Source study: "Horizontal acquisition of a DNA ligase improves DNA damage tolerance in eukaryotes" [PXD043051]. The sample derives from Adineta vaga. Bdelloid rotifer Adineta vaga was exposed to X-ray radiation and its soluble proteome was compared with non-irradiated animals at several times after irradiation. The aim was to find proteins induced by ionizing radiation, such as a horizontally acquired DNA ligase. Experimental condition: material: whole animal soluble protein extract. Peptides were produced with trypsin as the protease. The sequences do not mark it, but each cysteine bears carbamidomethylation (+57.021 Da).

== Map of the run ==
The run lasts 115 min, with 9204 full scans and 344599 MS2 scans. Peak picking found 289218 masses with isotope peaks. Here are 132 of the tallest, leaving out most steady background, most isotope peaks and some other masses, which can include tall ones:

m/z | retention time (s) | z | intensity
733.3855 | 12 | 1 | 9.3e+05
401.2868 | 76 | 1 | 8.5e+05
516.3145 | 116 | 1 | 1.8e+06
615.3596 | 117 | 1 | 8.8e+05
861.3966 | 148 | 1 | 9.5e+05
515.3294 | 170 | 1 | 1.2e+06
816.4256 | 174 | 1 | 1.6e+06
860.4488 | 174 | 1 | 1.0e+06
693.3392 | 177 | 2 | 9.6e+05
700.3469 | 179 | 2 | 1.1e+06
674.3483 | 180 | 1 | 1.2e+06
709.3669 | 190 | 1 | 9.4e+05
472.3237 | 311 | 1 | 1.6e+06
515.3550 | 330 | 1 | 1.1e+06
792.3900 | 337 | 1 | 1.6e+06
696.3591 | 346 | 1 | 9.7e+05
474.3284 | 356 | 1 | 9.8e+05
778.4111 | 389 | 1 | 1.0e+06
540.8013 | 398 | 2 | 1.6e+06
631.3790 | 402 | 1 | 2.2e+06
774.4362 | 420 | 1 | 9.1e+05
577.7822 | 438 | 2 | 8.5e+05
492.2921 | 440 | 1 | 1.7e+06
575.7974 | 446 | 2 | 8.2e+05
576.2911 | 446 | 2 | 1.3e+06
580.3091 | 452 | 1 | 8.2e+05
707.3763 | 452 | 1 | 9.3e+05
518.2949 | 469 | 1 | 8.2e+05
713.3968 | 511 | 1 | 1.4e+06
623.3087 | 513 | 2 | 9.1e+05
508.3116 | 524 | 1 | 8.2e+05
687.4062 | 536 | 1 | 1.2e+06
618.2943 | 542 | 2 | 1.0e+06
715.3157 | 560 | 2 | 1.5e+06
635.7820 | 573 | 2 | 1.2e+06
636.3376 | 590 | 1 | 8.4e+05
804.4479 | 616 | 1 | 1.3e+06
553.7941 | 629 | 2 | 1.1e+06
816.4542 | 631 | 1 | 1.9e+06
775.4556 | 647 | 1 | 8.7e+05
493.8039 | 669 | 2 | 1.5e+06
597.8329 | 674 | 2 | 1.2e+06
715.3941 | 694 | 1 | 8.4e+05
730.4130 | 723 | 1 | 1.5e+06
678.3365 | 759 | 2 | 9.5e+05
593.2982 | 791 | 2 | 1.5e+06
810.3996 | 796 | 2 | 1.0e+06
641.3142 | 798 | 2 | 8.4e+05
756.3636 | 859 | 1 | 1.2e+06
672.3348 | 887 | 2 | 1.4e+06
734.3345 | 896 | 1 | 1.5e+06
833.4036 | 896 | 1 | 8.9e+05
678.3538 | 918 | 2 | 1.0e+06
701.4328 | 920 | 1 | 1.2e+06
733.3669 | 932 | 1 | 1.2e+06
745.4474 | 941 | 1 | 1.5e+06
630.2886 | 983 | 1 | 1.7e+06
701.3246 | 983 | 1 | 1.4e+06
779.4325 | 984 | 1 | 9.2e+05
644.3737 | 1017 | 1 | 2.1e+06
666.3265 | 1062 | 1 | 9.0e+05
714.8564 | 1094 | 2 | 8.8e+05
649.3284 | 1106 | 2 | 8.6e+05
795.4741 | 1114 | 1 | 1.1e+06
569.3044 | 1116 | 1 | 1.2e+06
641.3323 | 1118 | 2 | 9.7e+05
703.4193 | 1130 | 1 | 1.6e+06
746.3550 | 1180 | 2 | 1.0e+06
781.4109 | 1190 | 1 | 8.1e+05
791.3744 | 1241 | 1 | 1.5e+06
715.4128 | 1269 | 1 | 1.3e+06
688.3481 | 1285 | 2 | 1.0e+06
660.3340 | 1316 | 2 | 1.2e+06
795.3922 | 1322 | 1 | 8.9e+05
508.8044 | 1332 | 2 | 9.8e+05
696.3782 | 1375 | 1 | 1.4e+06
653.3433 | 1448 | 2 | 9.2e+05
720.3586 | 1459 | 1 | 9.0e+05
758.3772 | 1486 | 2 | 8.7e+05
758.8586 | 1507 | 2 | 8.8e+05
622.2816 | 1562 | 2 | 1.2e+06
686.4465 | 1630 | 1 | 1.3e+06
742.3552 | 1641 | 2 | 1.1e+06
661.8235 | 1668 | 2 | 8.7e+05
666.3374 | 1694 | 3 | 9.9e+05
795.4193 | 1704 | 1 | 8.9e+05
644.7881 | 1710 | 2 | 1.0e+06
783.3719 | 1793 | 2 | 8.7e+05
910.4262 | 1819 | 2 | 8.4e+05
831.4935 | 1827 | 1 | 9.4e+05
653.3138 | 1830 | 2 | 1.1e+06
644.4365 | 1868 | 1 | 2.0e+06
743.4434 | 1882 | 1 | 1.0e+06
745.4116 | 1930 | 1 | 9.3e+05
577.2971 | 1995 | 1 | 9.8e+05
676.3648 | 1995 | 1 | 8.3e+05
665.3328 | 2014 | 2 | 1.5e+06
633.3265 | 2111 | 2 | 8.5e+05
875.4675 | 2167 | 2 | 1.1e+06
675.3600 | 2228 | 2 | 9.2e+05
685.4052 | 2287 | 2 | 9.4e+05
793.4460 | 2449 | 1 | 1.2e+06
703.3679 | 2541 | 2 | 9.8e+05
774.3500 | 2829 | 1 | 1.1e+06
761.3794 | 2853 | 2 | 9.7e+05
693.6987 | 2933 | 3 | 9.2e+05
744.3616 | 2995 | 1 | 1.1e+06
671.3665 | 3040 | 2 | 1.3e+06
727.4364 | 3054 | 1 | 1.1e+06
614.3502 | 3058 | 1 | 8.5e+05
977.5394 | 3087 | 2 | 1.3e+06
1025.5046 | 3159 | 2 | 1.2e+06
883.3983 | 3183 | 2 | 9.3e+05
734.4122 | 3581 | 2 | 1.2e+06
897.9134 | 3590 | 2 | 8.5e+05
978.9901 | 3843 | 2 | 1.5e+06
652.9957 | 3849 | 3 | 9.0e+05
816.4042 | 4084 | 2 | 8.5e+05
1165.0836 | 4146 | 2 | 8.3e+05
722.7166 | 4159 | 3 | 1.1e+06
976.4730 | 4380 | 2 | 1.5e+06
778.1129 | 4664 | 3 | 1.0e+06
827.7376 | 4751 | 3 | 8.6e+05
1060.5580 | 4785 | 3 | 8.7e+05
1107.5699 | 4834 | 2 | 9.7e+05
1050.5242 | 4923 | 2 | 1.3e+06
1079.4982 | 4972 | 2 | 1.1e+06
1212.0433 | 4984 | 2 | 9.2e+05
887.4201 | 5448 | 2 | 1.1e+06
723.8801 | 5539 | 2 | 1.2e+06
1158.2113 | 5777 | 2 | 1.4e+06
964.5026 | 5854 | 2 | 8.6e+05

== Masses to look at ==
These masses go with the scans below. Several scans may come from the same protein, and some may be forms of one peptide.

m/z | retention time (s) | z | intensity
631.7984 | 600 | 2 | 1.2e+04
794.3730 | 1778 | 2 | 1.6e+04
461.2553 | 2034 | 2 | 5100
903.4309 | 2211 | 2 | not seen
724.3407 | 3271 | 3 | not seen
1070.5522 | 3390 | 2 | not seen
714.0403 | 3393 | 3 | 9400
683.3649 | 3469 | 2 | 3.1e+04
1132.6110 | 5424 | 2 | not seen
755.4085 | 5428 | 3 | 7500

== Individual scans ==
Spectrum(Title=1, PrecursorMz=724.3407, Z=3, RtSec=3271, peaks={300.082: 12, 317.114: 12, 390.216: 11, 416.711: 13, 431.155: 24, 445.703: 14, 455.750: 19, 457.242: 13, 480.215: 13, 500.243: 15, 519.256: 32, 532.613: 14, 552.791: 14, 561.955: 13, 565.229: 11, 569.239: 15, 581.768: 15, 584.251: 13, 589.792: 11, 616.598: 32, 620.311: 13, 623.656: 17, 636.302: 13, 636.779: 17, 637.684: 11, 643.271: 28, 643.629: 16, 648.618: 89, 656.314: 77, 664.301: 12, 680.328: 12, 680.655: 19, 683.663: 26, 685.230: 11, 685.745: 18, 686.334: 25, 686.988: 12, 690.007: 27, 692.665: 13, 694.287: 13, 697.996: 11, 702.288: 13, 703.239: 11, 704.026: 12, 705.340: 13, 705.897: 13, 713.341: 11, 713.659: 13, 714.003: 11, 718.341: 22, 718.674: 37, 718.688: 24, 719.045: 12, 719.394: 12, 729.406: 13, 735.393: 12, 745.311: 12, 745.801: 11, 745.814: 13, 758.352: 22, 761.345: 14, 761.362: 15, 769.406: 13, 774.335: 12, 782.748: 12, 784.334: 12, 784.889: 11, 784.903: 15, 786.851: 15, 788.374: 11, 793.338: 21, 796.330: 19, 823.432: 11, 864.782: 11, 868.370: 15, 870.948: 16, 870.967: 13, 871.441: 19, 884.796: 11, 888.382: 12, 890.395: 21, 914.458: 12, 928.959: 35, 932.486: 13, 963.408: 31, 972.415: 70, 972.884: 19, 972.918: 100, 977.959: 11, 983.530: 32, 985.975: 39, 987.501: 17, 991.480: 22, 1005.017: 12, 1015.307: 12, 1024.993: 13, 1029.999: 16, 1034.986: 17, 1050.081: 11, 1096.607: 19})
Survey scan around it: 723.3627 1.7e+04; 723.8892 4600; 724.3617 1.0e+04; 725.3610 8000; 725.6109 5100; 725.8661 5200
Explained peaks:
390.216,y3
431.155,b4
519.256,y4
636.779,b11-NH3²⁺
656.314,y5
686.334,y17³⁺
718.341,prec-H2O³⁺
718.674,prec-NH3³⁺
769.406,y6
870.948,y14²⁺
983.530,y8
1096.607,y9
Peptide call: NSNDFCTHVITLIHEQSR
Certainty: tentative
Other candidates: NSNDFCTHVLTLLHEQSR [tentative]
From: Uncharacterized protein (EDS130_LOCUS19186, A0A814MZP8, Adineta ricciae), if the peptide is right

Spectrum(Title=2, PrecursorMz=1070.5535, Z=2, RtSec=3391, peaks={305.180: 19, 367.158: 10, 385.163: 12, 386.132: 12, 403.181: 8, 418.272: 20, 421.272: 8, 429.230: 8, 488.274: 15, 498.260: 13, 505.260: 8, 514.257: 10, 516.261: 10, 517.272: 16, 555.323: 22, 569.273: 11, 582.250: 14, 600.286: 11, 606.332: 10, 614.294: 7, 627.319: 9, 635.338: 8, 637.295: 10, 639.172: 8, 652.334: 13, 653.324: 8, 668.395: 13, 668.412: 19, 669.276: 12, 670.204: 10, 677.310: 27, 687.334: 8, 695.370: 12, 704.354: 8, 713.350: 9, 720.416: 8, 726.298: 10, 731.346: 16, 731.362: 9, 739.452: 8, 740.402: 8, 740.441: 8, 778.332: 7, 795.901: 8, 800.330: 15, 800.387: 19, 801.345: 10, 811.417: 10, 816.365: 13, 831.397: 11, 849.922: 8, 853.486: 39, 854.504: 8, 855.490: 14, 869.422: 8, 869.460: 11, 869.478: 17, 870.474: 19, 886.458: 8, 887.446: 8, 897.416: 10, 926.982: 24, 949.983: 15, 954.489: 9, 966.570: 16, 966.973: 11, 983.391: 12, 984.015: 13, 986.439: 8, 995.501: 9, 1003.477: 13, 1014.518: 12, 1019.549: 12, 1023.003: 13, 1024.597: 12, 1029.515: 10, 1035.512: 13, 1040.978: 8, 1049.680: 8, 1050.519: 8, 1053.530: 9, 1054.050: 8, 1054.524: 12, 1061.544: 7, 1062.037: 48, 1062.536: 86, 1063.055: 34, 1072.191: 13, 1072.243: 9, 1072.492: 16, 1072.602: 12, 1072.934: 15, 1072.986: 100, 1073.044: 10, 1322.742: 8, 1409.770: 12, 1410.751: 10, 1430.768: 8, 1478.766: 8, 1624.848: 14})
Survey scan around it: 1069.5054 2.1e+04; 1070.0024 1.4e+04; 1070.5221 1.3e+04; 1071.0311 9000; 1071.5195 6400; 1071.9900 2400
Explained peaks:
305.180,y3
403.181,b4
418.272,y4
488.274,a5
498.260,b5-H2O
516.261,b5
555.323,y5
668.412,y6
713.350,b7-H2O
731.362,b7
739.452,y7
800.387,b8-H2O
853.486,y8
869.460,y17²⁺
926.982,y18²⁺
966.570,y9
986.439,b10-NH3
1003.477,b10
1061.544,prec-H2O²⁺
1062.037,prec-NH3²⁺
1062.536,prec-NH3²⁺ M+1
1322.742,y13
1409.770,y14
1624.848,y16
Peptide call: SSIDINTSNANGLNALHLASK
Certainty: firm
Other candidates: none found
From: Ankyrin (OXD698_LOCUS2585, A0A818IGC2, Adineta steineri)

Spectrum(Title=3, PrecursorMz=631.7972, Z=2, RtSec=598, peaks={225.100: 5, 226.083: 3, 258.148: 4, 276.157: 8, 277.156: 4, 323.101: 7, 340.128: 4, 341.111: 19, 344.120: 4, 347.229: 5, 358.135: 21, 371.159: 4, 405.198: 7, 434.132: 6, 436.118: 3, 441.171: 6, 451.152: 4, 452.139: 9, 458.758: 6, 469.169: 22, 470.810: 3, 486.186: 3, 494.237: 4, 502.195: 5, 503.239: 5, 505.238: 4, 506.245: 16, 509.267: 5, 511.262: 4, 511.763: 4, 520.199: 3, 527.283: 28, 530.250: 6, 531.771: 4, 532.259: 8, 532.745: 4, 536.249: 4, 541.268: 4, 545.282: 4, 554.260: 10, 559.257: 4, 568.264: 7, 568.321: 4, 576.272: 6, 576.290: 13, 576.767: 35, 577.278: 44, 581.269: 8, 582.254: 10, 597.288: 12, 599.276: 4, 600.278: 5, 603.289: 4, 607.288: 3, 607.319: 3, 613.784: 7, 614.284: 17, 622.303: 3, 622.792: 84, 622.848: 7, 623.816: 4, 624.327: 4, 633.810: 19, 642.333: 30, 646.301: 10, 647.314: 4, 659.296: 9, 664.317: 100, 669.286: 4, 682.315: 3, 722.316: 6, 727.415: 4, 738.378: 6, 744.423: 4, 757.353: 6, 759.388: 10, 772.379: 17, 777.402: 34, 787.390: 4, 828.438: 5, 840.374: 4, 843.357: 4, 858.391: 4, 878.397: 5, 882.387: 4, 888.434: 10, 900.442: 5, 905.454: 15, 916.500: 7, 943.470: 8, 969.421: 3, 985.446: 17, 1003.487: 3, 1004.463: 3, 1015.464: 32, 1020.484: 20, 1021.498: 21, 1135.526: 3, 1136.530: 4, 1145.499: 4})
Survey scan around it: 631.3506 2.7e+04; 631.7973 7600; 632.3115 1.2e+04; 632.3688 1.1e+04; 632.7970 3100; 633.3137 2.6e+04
Explained peaks:
225.100,b2-H2O
226.083,b2-NH3
258.148,y2-H2O
276.157,y2
340.128,b3-H2O
341.111,b3-NH3
358.135,b3
405.198,y3
469.169,b4-NH3
486.186,b4
506.245,y4
559.257,y10-NH3²⁺
577.278,y5
581.269,b5-H2O
582.254,b5-NH3
599.276,b5
622.792,prec-H2O²⁺
646.301,y6-H2O
664.317,y6
669.286,b6-NH3
757.353,b7
759.388,y7-H2O
777.402,y7
840.374,b8-H2O
858.391,b8
888.434,y8-NH3
905.454,y8
969.421,b9-H2O
1020.484,y9
Peptide call: QNDQISATEEK
Certainty: firm
Other candidates: none found
From: a variant or close relative of Uncharacterized protein (XAT740_LOCUS30216, A0A815FJ10, Adineta ricciae)

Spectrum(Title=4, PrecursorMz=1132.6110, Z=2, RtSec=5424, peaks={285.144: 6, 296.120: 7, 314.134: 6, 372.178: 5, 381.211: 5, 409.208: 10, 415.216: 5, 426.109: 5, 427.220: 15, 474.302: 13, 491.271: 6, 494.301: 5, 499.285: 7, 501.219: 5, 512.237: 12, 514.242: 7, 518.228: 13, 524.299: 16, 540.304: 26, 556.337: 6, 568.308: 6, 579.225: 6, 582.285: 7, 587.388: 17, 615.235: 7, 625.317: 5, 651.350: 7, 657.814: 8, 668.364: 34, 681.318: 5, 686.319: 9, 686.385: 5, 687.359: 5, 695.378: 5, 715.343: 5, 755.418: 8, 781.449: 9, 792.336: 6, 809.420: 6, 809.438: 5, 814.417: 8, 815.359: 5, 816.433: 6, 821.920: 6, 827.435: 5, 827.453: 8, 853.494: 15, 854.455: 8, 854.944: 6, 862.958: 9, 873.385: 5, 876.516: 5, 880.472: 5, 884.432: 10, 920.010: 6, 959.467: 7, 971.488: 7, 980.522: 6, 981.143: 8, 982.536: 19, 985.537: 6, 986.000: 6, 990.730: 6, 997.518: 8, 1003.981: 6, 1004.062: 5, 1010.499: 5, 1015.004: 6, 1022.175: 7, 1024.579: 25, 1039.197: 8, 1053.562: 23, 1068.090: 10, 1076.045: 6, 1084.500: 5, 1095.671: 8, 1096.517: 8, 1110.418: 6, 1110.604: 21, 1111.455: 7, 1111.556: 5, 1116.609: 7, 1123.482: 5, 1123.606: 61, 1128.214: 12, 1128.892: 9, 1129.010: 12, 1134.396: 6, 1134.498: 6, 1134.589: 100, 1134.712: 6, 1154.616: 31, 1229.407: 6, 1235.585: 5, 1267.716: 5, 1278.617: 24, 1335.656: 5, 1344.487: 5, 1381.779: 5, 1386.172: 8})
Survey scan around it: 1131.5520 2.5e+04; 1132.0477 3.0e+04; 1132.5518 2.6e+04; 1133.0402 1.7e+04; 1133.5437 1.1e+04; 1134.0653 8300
Explained peaks:
296.120,b3-H2O
314.134,b3
409.208,b4-H2O
427.220,b4
474.302,y4
540.304,b5
587.388,y5
668.364,b6
755.418,y13²⁺
853.494,y7
854.455,y15-NH3²⁺
862.958,y15²⁺
884.432,b8
982.536,y8
997.518,b9
1024.579,y18²⁺
1053.562,y9
1068.090,y19²⁺
1110.604,b10
1123.606,prec-H2O²⁺
1154.616,y10
1267.716,y11
Peptide call: ESPLLQSELLTAEHELSVLR
Certainty: firm
Other candidates: none found
From: Ankyrin (OXD698_LOCUS2585, A0A818IGC2, Adineta steineri)

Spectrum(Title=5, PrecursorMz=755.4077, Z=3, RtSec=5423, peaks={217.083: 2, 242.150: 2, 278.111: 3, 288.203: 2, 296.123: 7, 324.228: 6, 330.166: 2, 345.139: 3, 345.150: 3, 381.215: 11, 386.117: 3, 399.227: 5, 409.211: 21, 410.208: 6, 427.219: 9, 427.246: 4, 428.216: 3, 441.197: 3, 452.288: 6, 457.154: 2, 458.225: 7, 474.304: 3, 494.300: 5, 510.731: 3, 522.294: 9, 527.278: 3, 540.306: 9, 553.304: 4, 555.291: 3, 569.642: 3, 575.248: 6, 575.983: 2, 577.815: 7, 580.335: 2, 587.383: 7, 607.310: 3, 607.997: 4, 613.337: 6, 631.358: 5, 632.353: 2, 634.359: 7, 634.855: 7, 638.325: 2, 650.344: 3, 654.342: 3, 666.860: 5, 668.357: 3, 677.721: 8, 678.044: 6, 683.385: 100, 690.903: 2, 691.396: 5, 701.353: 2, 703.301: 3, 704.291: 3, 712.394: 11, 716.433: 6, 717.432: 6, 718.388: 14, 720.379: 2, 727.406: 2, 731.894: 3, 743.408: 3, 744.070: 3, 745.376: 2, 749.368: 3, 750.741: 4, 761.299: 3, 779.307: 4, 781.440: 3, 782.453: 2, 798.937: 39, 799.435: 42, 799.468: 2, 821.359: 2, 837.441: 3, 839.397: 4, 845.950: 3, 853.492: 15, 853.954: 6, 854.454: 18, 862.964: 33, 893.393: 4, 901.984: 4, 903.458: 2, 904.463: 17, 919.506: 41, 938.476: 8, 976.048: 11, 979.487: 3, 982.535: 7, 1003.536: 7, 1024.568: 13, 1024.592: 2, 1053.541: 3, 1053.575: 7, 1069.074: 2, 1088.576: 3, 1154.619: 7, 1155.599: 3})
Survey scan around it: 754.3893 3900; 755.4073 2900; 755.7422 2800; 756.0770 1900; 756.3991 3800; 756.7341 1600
The same neutral mass as scan 4, at another charge and at about the same time. Shared peaks include that scan's y4, y5, y7, y8, y9, y10, y15²⁺ and y18²⁺.
Explained peaks:
217.083,b2
242.150,int LQ
288.203,y2
296.123,b3-H2O
324.228,int PLL
330.166,int SEL
345.139,int QSE
399.227,a4
409.211,b4-H2O
427.219,b4
427.246,y7²⁺
452.288,int PLLQ
458.225,int LQSE
474.304,y4
522.294,b5-H2O
540.306,b5
577.815,y10²⁺
587.383,y5
634.359,y11²⁺
650.344,b6-H2O
668.357,b6
683.385,y18³⁺
690.903,y12²⁺
712.394,y19³⁺
716.433,y6
798.937,y14²⁺
799.435,y14²⁺ M+1
853.492,y7
853.954,y15-H2O²⁺
854.454,y15-NH3²⁺
862.964,y15²⁺
919.506,y16²⁺
976.048,y17²⁺
982.535,y8
1024.568,y18²⁺
1053.575,y9
1154.619,y10
Peptide call: ESPLLQSELLTAEHELSVLR
Certainty: firm
Other candidates: none found
From: Ankyrin (OXD698_LOCUS2585, A0A818IGC2, Adineta steineri)

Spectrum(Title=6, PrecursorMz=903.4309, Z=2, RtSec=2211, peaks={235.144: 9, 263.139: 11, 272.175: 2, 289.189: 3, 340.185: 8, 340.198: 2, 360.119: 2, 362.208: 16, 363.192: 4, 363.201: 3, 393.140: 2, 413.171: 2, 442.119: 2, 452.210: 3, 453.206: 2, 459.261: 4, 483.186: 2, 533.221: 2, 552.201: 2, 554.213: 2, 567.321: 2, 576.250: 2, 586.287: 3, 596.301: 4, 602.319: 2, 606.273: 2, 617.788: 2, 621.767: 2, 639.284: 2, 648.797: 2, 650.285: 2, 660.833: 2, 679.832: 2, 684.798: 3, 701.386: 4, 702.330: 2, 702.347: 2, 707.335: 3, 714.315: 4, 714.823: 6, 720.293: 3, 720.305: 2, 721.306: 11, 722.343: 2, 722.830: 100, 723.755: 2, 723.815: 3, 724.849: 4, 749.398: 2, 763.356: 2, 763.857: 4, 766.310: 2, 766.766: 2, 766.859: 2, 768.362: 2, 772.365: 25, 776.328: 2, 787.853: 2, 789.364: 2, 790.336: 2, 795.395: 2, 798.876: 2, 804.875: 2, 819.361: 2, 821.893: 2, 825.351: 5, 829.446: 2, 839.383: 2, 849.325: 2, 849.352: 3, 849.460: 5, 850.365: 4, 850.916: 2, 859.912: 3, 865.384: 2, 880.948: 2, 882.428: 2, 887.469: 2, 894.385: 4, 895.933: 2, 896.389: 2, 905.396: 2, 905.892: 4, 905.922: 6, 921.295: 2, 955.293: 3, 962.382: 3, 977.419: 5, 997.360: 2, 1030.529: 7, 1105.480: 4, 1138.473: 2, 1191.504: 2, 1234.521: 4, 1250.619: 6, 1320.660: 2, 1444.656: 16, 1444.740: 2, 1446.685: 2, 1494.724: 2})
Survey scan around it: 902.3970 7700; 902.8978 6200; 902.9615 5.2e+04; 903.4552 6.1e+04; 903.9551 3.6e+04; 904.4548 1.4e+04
Explained peaks:
235.144,a2
263.139,b2
340.185,int PLE
362.208,b3
363.192,y3
459.261,b4
596.301,int PLEQQ
606.273,y5
701.386,b6
714.315,y12-NH3²⁺
714.823,y12-NH3²⁺ M+1
721.306,y6
722.830,y12²⁺
763.356,y13-H2O²⁺
763.857,y13-NH3²⁺
772.365,y13²⁺
821.893,y14²⁺
829.446,b7
849.352,y7
977.419,y8
1105.480,y9
1234.521,y10
1444.656,y12
Peptide call: YVVPLEQQQDNESEK
Certainty: fair
Other candidates: YVVPIEQQQDNESEK [speculative]
From: Uncharacterized protein (XAT740_LOCUS30216, A0A815FJ10, Adineta ricciae)

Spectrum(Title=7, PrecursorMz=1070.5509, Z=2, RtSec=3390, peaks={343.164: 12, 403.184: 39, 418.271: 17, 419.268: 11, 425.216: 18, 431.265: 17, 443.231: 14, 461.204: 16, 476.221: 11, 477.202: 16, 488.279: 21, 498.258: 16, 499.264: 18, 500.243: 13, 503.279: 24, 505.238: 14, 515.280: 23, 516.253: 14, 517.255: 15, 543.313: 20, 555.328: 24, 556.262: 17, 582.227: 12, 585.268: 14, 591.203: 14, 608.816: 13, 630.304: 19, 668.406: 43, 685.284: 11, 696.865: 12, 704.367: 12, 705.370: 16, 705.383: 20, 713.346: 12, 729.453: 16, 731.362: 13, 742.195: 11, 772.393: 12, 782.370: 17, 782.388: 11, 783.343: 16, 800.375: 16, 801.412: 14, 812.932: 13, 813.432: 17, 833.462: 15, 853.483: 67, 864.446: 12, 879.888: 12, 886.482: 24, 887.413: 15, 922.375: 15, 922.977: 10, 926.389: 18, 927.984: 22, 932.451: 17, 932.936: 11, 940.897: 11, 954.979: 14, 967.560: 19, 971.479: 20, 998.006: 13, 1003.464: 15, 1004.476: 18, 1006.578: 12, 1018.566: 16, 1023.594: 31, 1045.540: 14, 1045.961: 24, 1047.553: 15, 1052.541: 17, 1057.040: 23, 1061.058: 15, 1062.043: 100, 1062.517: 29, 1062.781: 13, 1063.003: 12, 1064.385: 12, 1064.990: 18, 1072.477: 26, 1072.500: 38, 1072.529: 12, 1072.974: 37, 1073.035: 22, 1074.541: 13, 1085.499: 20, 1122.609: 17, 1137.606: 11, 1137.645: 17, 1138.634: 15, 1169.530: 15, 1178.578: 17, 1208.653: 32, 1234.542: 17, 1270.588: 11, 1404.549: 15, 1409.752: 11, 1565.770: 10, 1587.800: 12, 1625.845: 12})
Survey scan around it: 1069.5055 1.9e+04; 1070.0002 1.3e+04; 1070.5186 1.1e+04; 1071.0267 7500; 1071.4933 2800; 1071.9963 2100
Same precursor as scan 2 and at about the same time. Recurring here: that scan's b4, b7, b10, y4, y5, y6, y8 and y14.
Explained peaks:
343.164,int DIN
403.184,b4
418.271,y4
498.258,b5-H2O
555.328,y5
630.304,b6
668.406,y6
696.865,y14-NH3²⁺
705.383,y14²⁺
713.346,b7-H2O
731.362,b7
800.375,b8-H2O
812.932,y16²⁺
813.432,y16²⁺ M+1
853.483,y8
1003.464,b10
1006.578,y10-NH3
1023.594,y10
1062.043,prec-NH3²⁺
1137.645,y11
1208.653,y12
1270.588,b13-NH3
1409.752,y14
Peptide call: SSIDINTSNANGLNALHLASK
Certainty: firm
Other candidates: none found
From: Ankyrin (OXD698_LOCUS2585, A0A818IGC2, Adineta steineri)

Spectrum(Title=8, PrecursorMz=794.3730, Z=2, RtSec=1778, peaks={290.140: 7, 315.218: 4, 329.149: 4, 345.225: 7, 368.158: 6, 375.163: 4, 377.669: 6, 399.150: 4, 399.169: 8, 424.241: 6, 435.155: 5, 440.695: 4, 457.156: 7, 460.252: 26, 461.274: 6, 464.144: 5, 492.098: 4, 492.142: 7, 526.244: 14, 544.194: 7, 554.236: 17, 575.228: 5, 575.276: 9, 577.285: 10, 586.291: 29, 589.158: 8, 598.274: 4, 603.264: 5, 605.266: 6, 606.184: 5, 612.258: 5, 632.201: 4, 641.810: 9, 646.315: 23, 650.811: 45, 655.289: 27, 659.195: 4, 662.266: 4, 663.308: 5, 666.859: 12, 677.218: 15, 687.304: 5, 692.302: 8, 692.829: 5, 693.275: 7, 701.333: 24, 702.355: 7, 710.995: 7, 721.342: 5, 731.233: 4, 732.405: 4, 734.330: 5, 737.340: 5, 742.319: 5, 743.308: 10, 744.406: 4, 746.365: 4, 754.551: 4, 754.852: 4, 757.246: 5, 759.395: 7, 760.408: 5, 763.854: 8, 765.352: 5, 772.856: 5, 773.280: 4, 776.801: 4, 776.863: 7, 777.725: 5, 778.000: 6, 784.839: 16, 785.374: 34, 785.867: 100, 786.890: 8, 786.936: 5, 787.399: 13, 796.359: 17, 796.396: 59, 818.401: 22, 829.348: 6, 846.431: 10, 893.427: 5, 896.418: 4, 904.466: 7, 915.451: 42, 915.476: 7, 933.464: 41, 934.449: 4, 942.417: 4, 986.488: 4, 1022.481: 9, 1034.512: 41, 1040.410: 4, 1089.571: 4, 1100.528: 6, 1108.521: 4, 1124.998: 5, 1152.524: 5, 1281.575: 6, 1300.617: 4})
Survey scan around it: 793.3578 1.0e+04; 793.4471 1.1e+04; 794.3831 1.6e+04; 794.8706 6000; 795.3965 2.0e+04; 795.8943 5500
Explained peaks:
368.158,int TEH
399.169,b3-H2O
526.244,a4
554.236,b4
577.285,y11-H2O²⁺
586.291,y11²⁺
641.810,y12-H2O²⁺
650.811,y12²⁺
655.289,b5
701.333,y13²⁺
742.319,b6
759.395,y7
785.374,prec-H2O²⁺
785.867,prec-NH3²⁺
829.348,b7
846.431,y8
915.451,y9-H2O
933.464,y9
1034.512,y10
1300.617,y12
Peptide call: WTEHTSSVADDALR
Certainty: firm
Other candidates: none found
From: Ankyrin (OXD698_LOCUS2585, A0A818IGC2, Adineta steineri)

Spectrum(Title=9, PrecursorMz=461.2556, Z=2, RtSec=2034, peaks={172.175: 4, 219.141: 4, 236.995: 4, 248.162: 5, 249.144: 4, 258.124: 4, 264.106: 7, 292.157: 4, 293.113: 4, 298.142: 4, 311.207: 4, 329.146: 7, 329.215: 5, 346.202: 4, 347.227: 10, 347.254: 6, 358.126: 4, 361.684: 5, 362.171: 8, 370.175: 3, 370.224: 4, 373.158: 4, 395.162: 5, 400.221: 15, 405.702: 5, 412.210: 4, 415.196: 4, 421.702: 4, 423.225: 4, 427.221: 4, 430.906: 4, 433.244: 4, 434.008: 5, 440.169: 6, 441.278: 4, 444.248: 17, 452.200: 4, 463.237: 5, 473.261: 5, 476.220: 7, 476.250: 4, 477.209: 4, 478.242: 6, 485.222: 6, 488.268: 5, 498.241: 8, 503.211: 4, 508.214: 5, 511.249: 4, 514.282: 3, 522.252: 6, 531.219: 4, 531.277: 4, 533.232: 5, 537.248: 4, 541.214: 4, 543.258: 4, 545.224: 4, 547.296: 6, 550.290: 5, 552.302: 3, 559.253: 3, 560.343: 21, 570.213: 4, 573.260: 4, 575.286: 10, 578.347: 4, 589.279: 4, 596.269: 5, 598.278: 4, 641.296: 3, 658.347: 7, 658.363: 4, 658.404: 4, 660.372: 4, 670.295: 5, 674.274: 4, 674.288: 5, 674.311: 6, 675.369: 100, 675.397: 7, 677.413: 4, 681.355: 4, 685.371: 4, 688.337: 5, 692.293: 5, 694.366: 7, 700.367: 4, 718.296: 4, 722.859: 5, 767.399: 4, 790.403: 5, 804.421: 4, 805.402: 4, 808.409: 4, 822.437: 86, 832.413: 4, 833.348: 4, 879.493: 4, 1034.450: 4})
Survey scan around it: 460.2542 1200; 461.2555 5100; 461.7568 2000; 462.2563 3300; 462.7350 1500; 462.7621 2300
Explained peaks: nothing assigned
Peptide call: unidentified

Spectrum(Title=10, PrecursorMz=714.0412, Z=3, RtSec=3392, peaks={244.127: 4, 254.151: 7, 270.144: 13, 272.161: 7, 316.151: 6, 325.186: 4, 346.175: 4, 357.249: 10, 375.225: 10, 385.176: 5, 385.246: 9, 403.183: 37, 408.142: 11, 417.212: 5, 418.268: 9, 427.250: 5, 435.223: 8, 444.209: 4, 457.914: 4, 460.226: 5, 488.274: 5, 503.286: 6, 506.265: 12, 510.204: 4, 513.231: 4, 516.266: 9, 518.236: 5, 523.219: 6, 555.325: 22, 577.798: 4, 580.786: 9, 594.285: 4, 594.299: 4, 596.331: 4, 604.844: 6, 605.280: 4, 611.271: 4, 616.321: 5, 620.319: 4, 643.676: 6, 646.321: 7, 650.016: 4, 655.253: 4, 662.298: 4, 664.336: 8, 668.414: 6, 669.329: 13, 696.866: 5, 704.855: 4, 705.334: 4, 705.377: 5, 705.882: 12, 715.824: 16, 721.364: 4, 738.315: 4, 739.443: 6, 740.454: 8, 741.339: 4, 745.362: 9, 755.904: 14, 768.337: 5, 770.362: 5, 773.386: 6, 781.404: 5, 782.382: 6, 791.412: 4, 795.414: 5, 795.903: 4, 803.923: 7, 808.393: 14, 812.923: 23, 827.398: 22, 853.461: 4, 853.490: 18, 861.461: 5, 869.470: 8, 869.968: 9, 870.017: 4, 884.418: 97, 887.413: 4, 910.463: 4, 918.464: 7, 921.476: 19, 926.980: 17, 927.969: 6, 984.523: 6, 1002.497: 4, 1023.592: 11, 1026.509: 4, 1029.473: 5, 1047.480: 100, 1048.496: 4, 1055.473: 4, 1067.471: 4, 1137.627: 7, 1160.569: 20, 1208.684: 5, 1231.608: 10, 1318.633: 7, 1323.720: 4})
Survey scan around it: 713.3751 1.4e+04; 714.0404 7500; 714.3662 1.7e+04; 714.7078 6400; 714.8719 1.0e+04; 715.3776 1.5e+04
Same neutral mass as scan 2, at another charge and at about the same time. The peaks in common include scan 2's b5, y4, y5, y6, y7, y8, y17²⁺ and y18²⁺.
Explained peaks:
254.151,int LAS-H2O
270.144,b3-H2O
272.161,int LAS
316.151,int SID
385.176,b4-H2O
403.183,b4
418.268,y4
427.250,y8²⁺
444.209,int DINT
488.274,a5
503.286,y10-H2O²⁺
516.266,b5
555.325,y5
596.331,y12-NH3²⁺
604.844,y12²⁺
668.414,y6
696.866,y14-NH3²⁺
705.377,y14²⁺
739.443,y7
755.904,y15²⁺
803.923,y16-H2O²⁺
812.923,y16²⁺
853.490,y8
869.470,y17²⁺
869.968,y17²⁺ M+1
918.464,b18²⁺
926.980,y18²⁺
1023.592,y10
1137.627,y11
1208.684,y12
Peptide call: SSIDINTSNANGLNALHLASK
Certainty: firm
Other candidates: none found
From: Ankyrin (OXD698_LOCUS2585, A0A818IGC2, Adineta steineri)

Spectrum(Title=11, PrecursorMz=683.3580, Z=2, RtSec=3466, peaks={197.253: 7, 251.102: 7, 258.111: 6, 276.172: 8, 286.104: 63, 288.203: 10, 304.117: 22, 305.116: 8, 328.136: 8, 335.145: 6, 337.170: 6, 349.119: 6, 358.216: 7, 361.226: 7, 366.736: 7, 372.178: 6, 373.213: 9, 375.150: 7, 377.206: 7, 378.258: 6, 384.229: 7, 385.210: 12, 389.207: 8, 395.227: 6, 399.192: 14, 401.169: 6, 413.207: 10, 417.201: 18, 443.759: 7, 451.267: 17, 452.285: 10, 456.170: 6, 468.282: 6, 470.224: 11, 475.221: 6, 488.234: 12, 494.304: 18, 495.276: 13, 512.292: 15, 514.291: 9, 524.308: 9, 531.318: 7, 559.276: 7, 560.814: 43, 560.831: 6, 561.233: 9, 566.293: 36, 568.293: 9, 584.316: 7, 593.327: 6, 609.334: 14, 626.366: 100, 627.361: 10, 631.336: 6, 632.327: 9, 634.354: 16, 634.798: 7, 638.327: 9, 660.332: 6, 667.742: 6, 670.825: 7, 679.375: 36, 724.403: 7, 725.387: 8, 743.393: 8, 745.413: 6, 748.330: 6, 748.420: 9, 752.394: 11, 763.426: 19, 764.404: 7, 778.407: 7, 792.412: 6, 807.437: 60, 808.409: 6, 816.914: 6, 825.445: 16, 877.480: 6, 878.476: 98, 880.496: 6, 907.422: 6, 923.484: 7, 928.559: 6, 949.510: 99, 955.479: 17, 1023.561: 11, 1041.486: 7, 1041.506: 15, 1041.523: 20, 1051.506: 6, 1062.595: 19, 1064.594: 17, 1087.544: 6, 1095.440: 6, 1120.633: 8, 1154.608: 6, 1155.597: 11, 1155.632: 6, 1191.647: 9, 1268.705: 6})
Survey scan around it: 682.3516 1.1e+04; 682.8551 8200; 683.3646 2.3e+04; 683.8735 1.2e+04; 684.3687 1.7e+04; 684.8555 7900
Explained peaks:
286.104,b3-H2O
288.203,y2
304.117,b3
385.210,int ELAA
389.207,a4
399.192,b4-H2O
417.201,b4
451.267,y3
470.224,b5-H2O
488.234,b5
559.276,b6
566.293,y4
679.375,y5
807.437,y6
878.476,y7
949.510,y8
1062.595,y9
1191.647,y10
Peptide call: SSELAAQLDYLR
Certainty: firm
Other candidates: none found
From: a variant or close relative of Ankyrin (OXD698_LOCUS2585, A0A818IGC2, Adineta steineri)

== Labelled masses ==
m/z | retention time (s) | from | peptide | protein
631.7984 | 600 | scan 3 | QNDQISATEEK | a variant or close relative of Uncharacterized protein (A0A815FJ10)
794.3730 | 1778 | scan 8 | WTEHTSSVADDALR | Ankyrin (A0A818IGC2)
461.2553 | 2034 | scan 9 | unknown | -
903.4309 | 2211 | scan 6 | YVVPLEQQQDNESEK (I or L uncertain) | Uncharacterized protein (A0A815FJ10)
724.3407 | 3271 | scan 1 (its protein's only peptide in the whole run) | NSNDFCTHVITLIHEQSR (only a guess) | Uncharacterized protein (A0A814MZP8), if the peptide is right (rests on one peptide)
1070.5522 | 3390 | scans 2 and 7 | SSIDINTSNANGLNALHLASK | Ankyrin (A0A818IGC2)
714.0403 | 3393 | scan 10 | SSIDINTSNANGLNALHLASK | Ankyrin (A0A818IGC2)
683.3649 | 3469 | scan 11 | SSELAAQLDYLR | a variant or close relative of Ankyrin (A0A818IGC2)
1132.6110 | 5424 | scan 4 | ESPLLQSELLTAEHELSVLR | Ankyrin (A0A818IGC2)
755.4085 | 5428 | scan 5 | ESPLLQSELLTAEHELSVLR | Ankyrin (A0A818IGC2)

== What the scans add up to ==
- Scans 2, 4, 5, 7, 8, 10 and 11: 4 peptides of Ankyrin (OXD698_LOCUS2585, A0A818IGC2, Adineta steineri) or of its close relatives.
- Scans 3 and 6: 2 peptides of Uncharacterized protein (XAT740_LOCUS30216, A0A815FJ10, Adineta ricciae) or of its close relatives.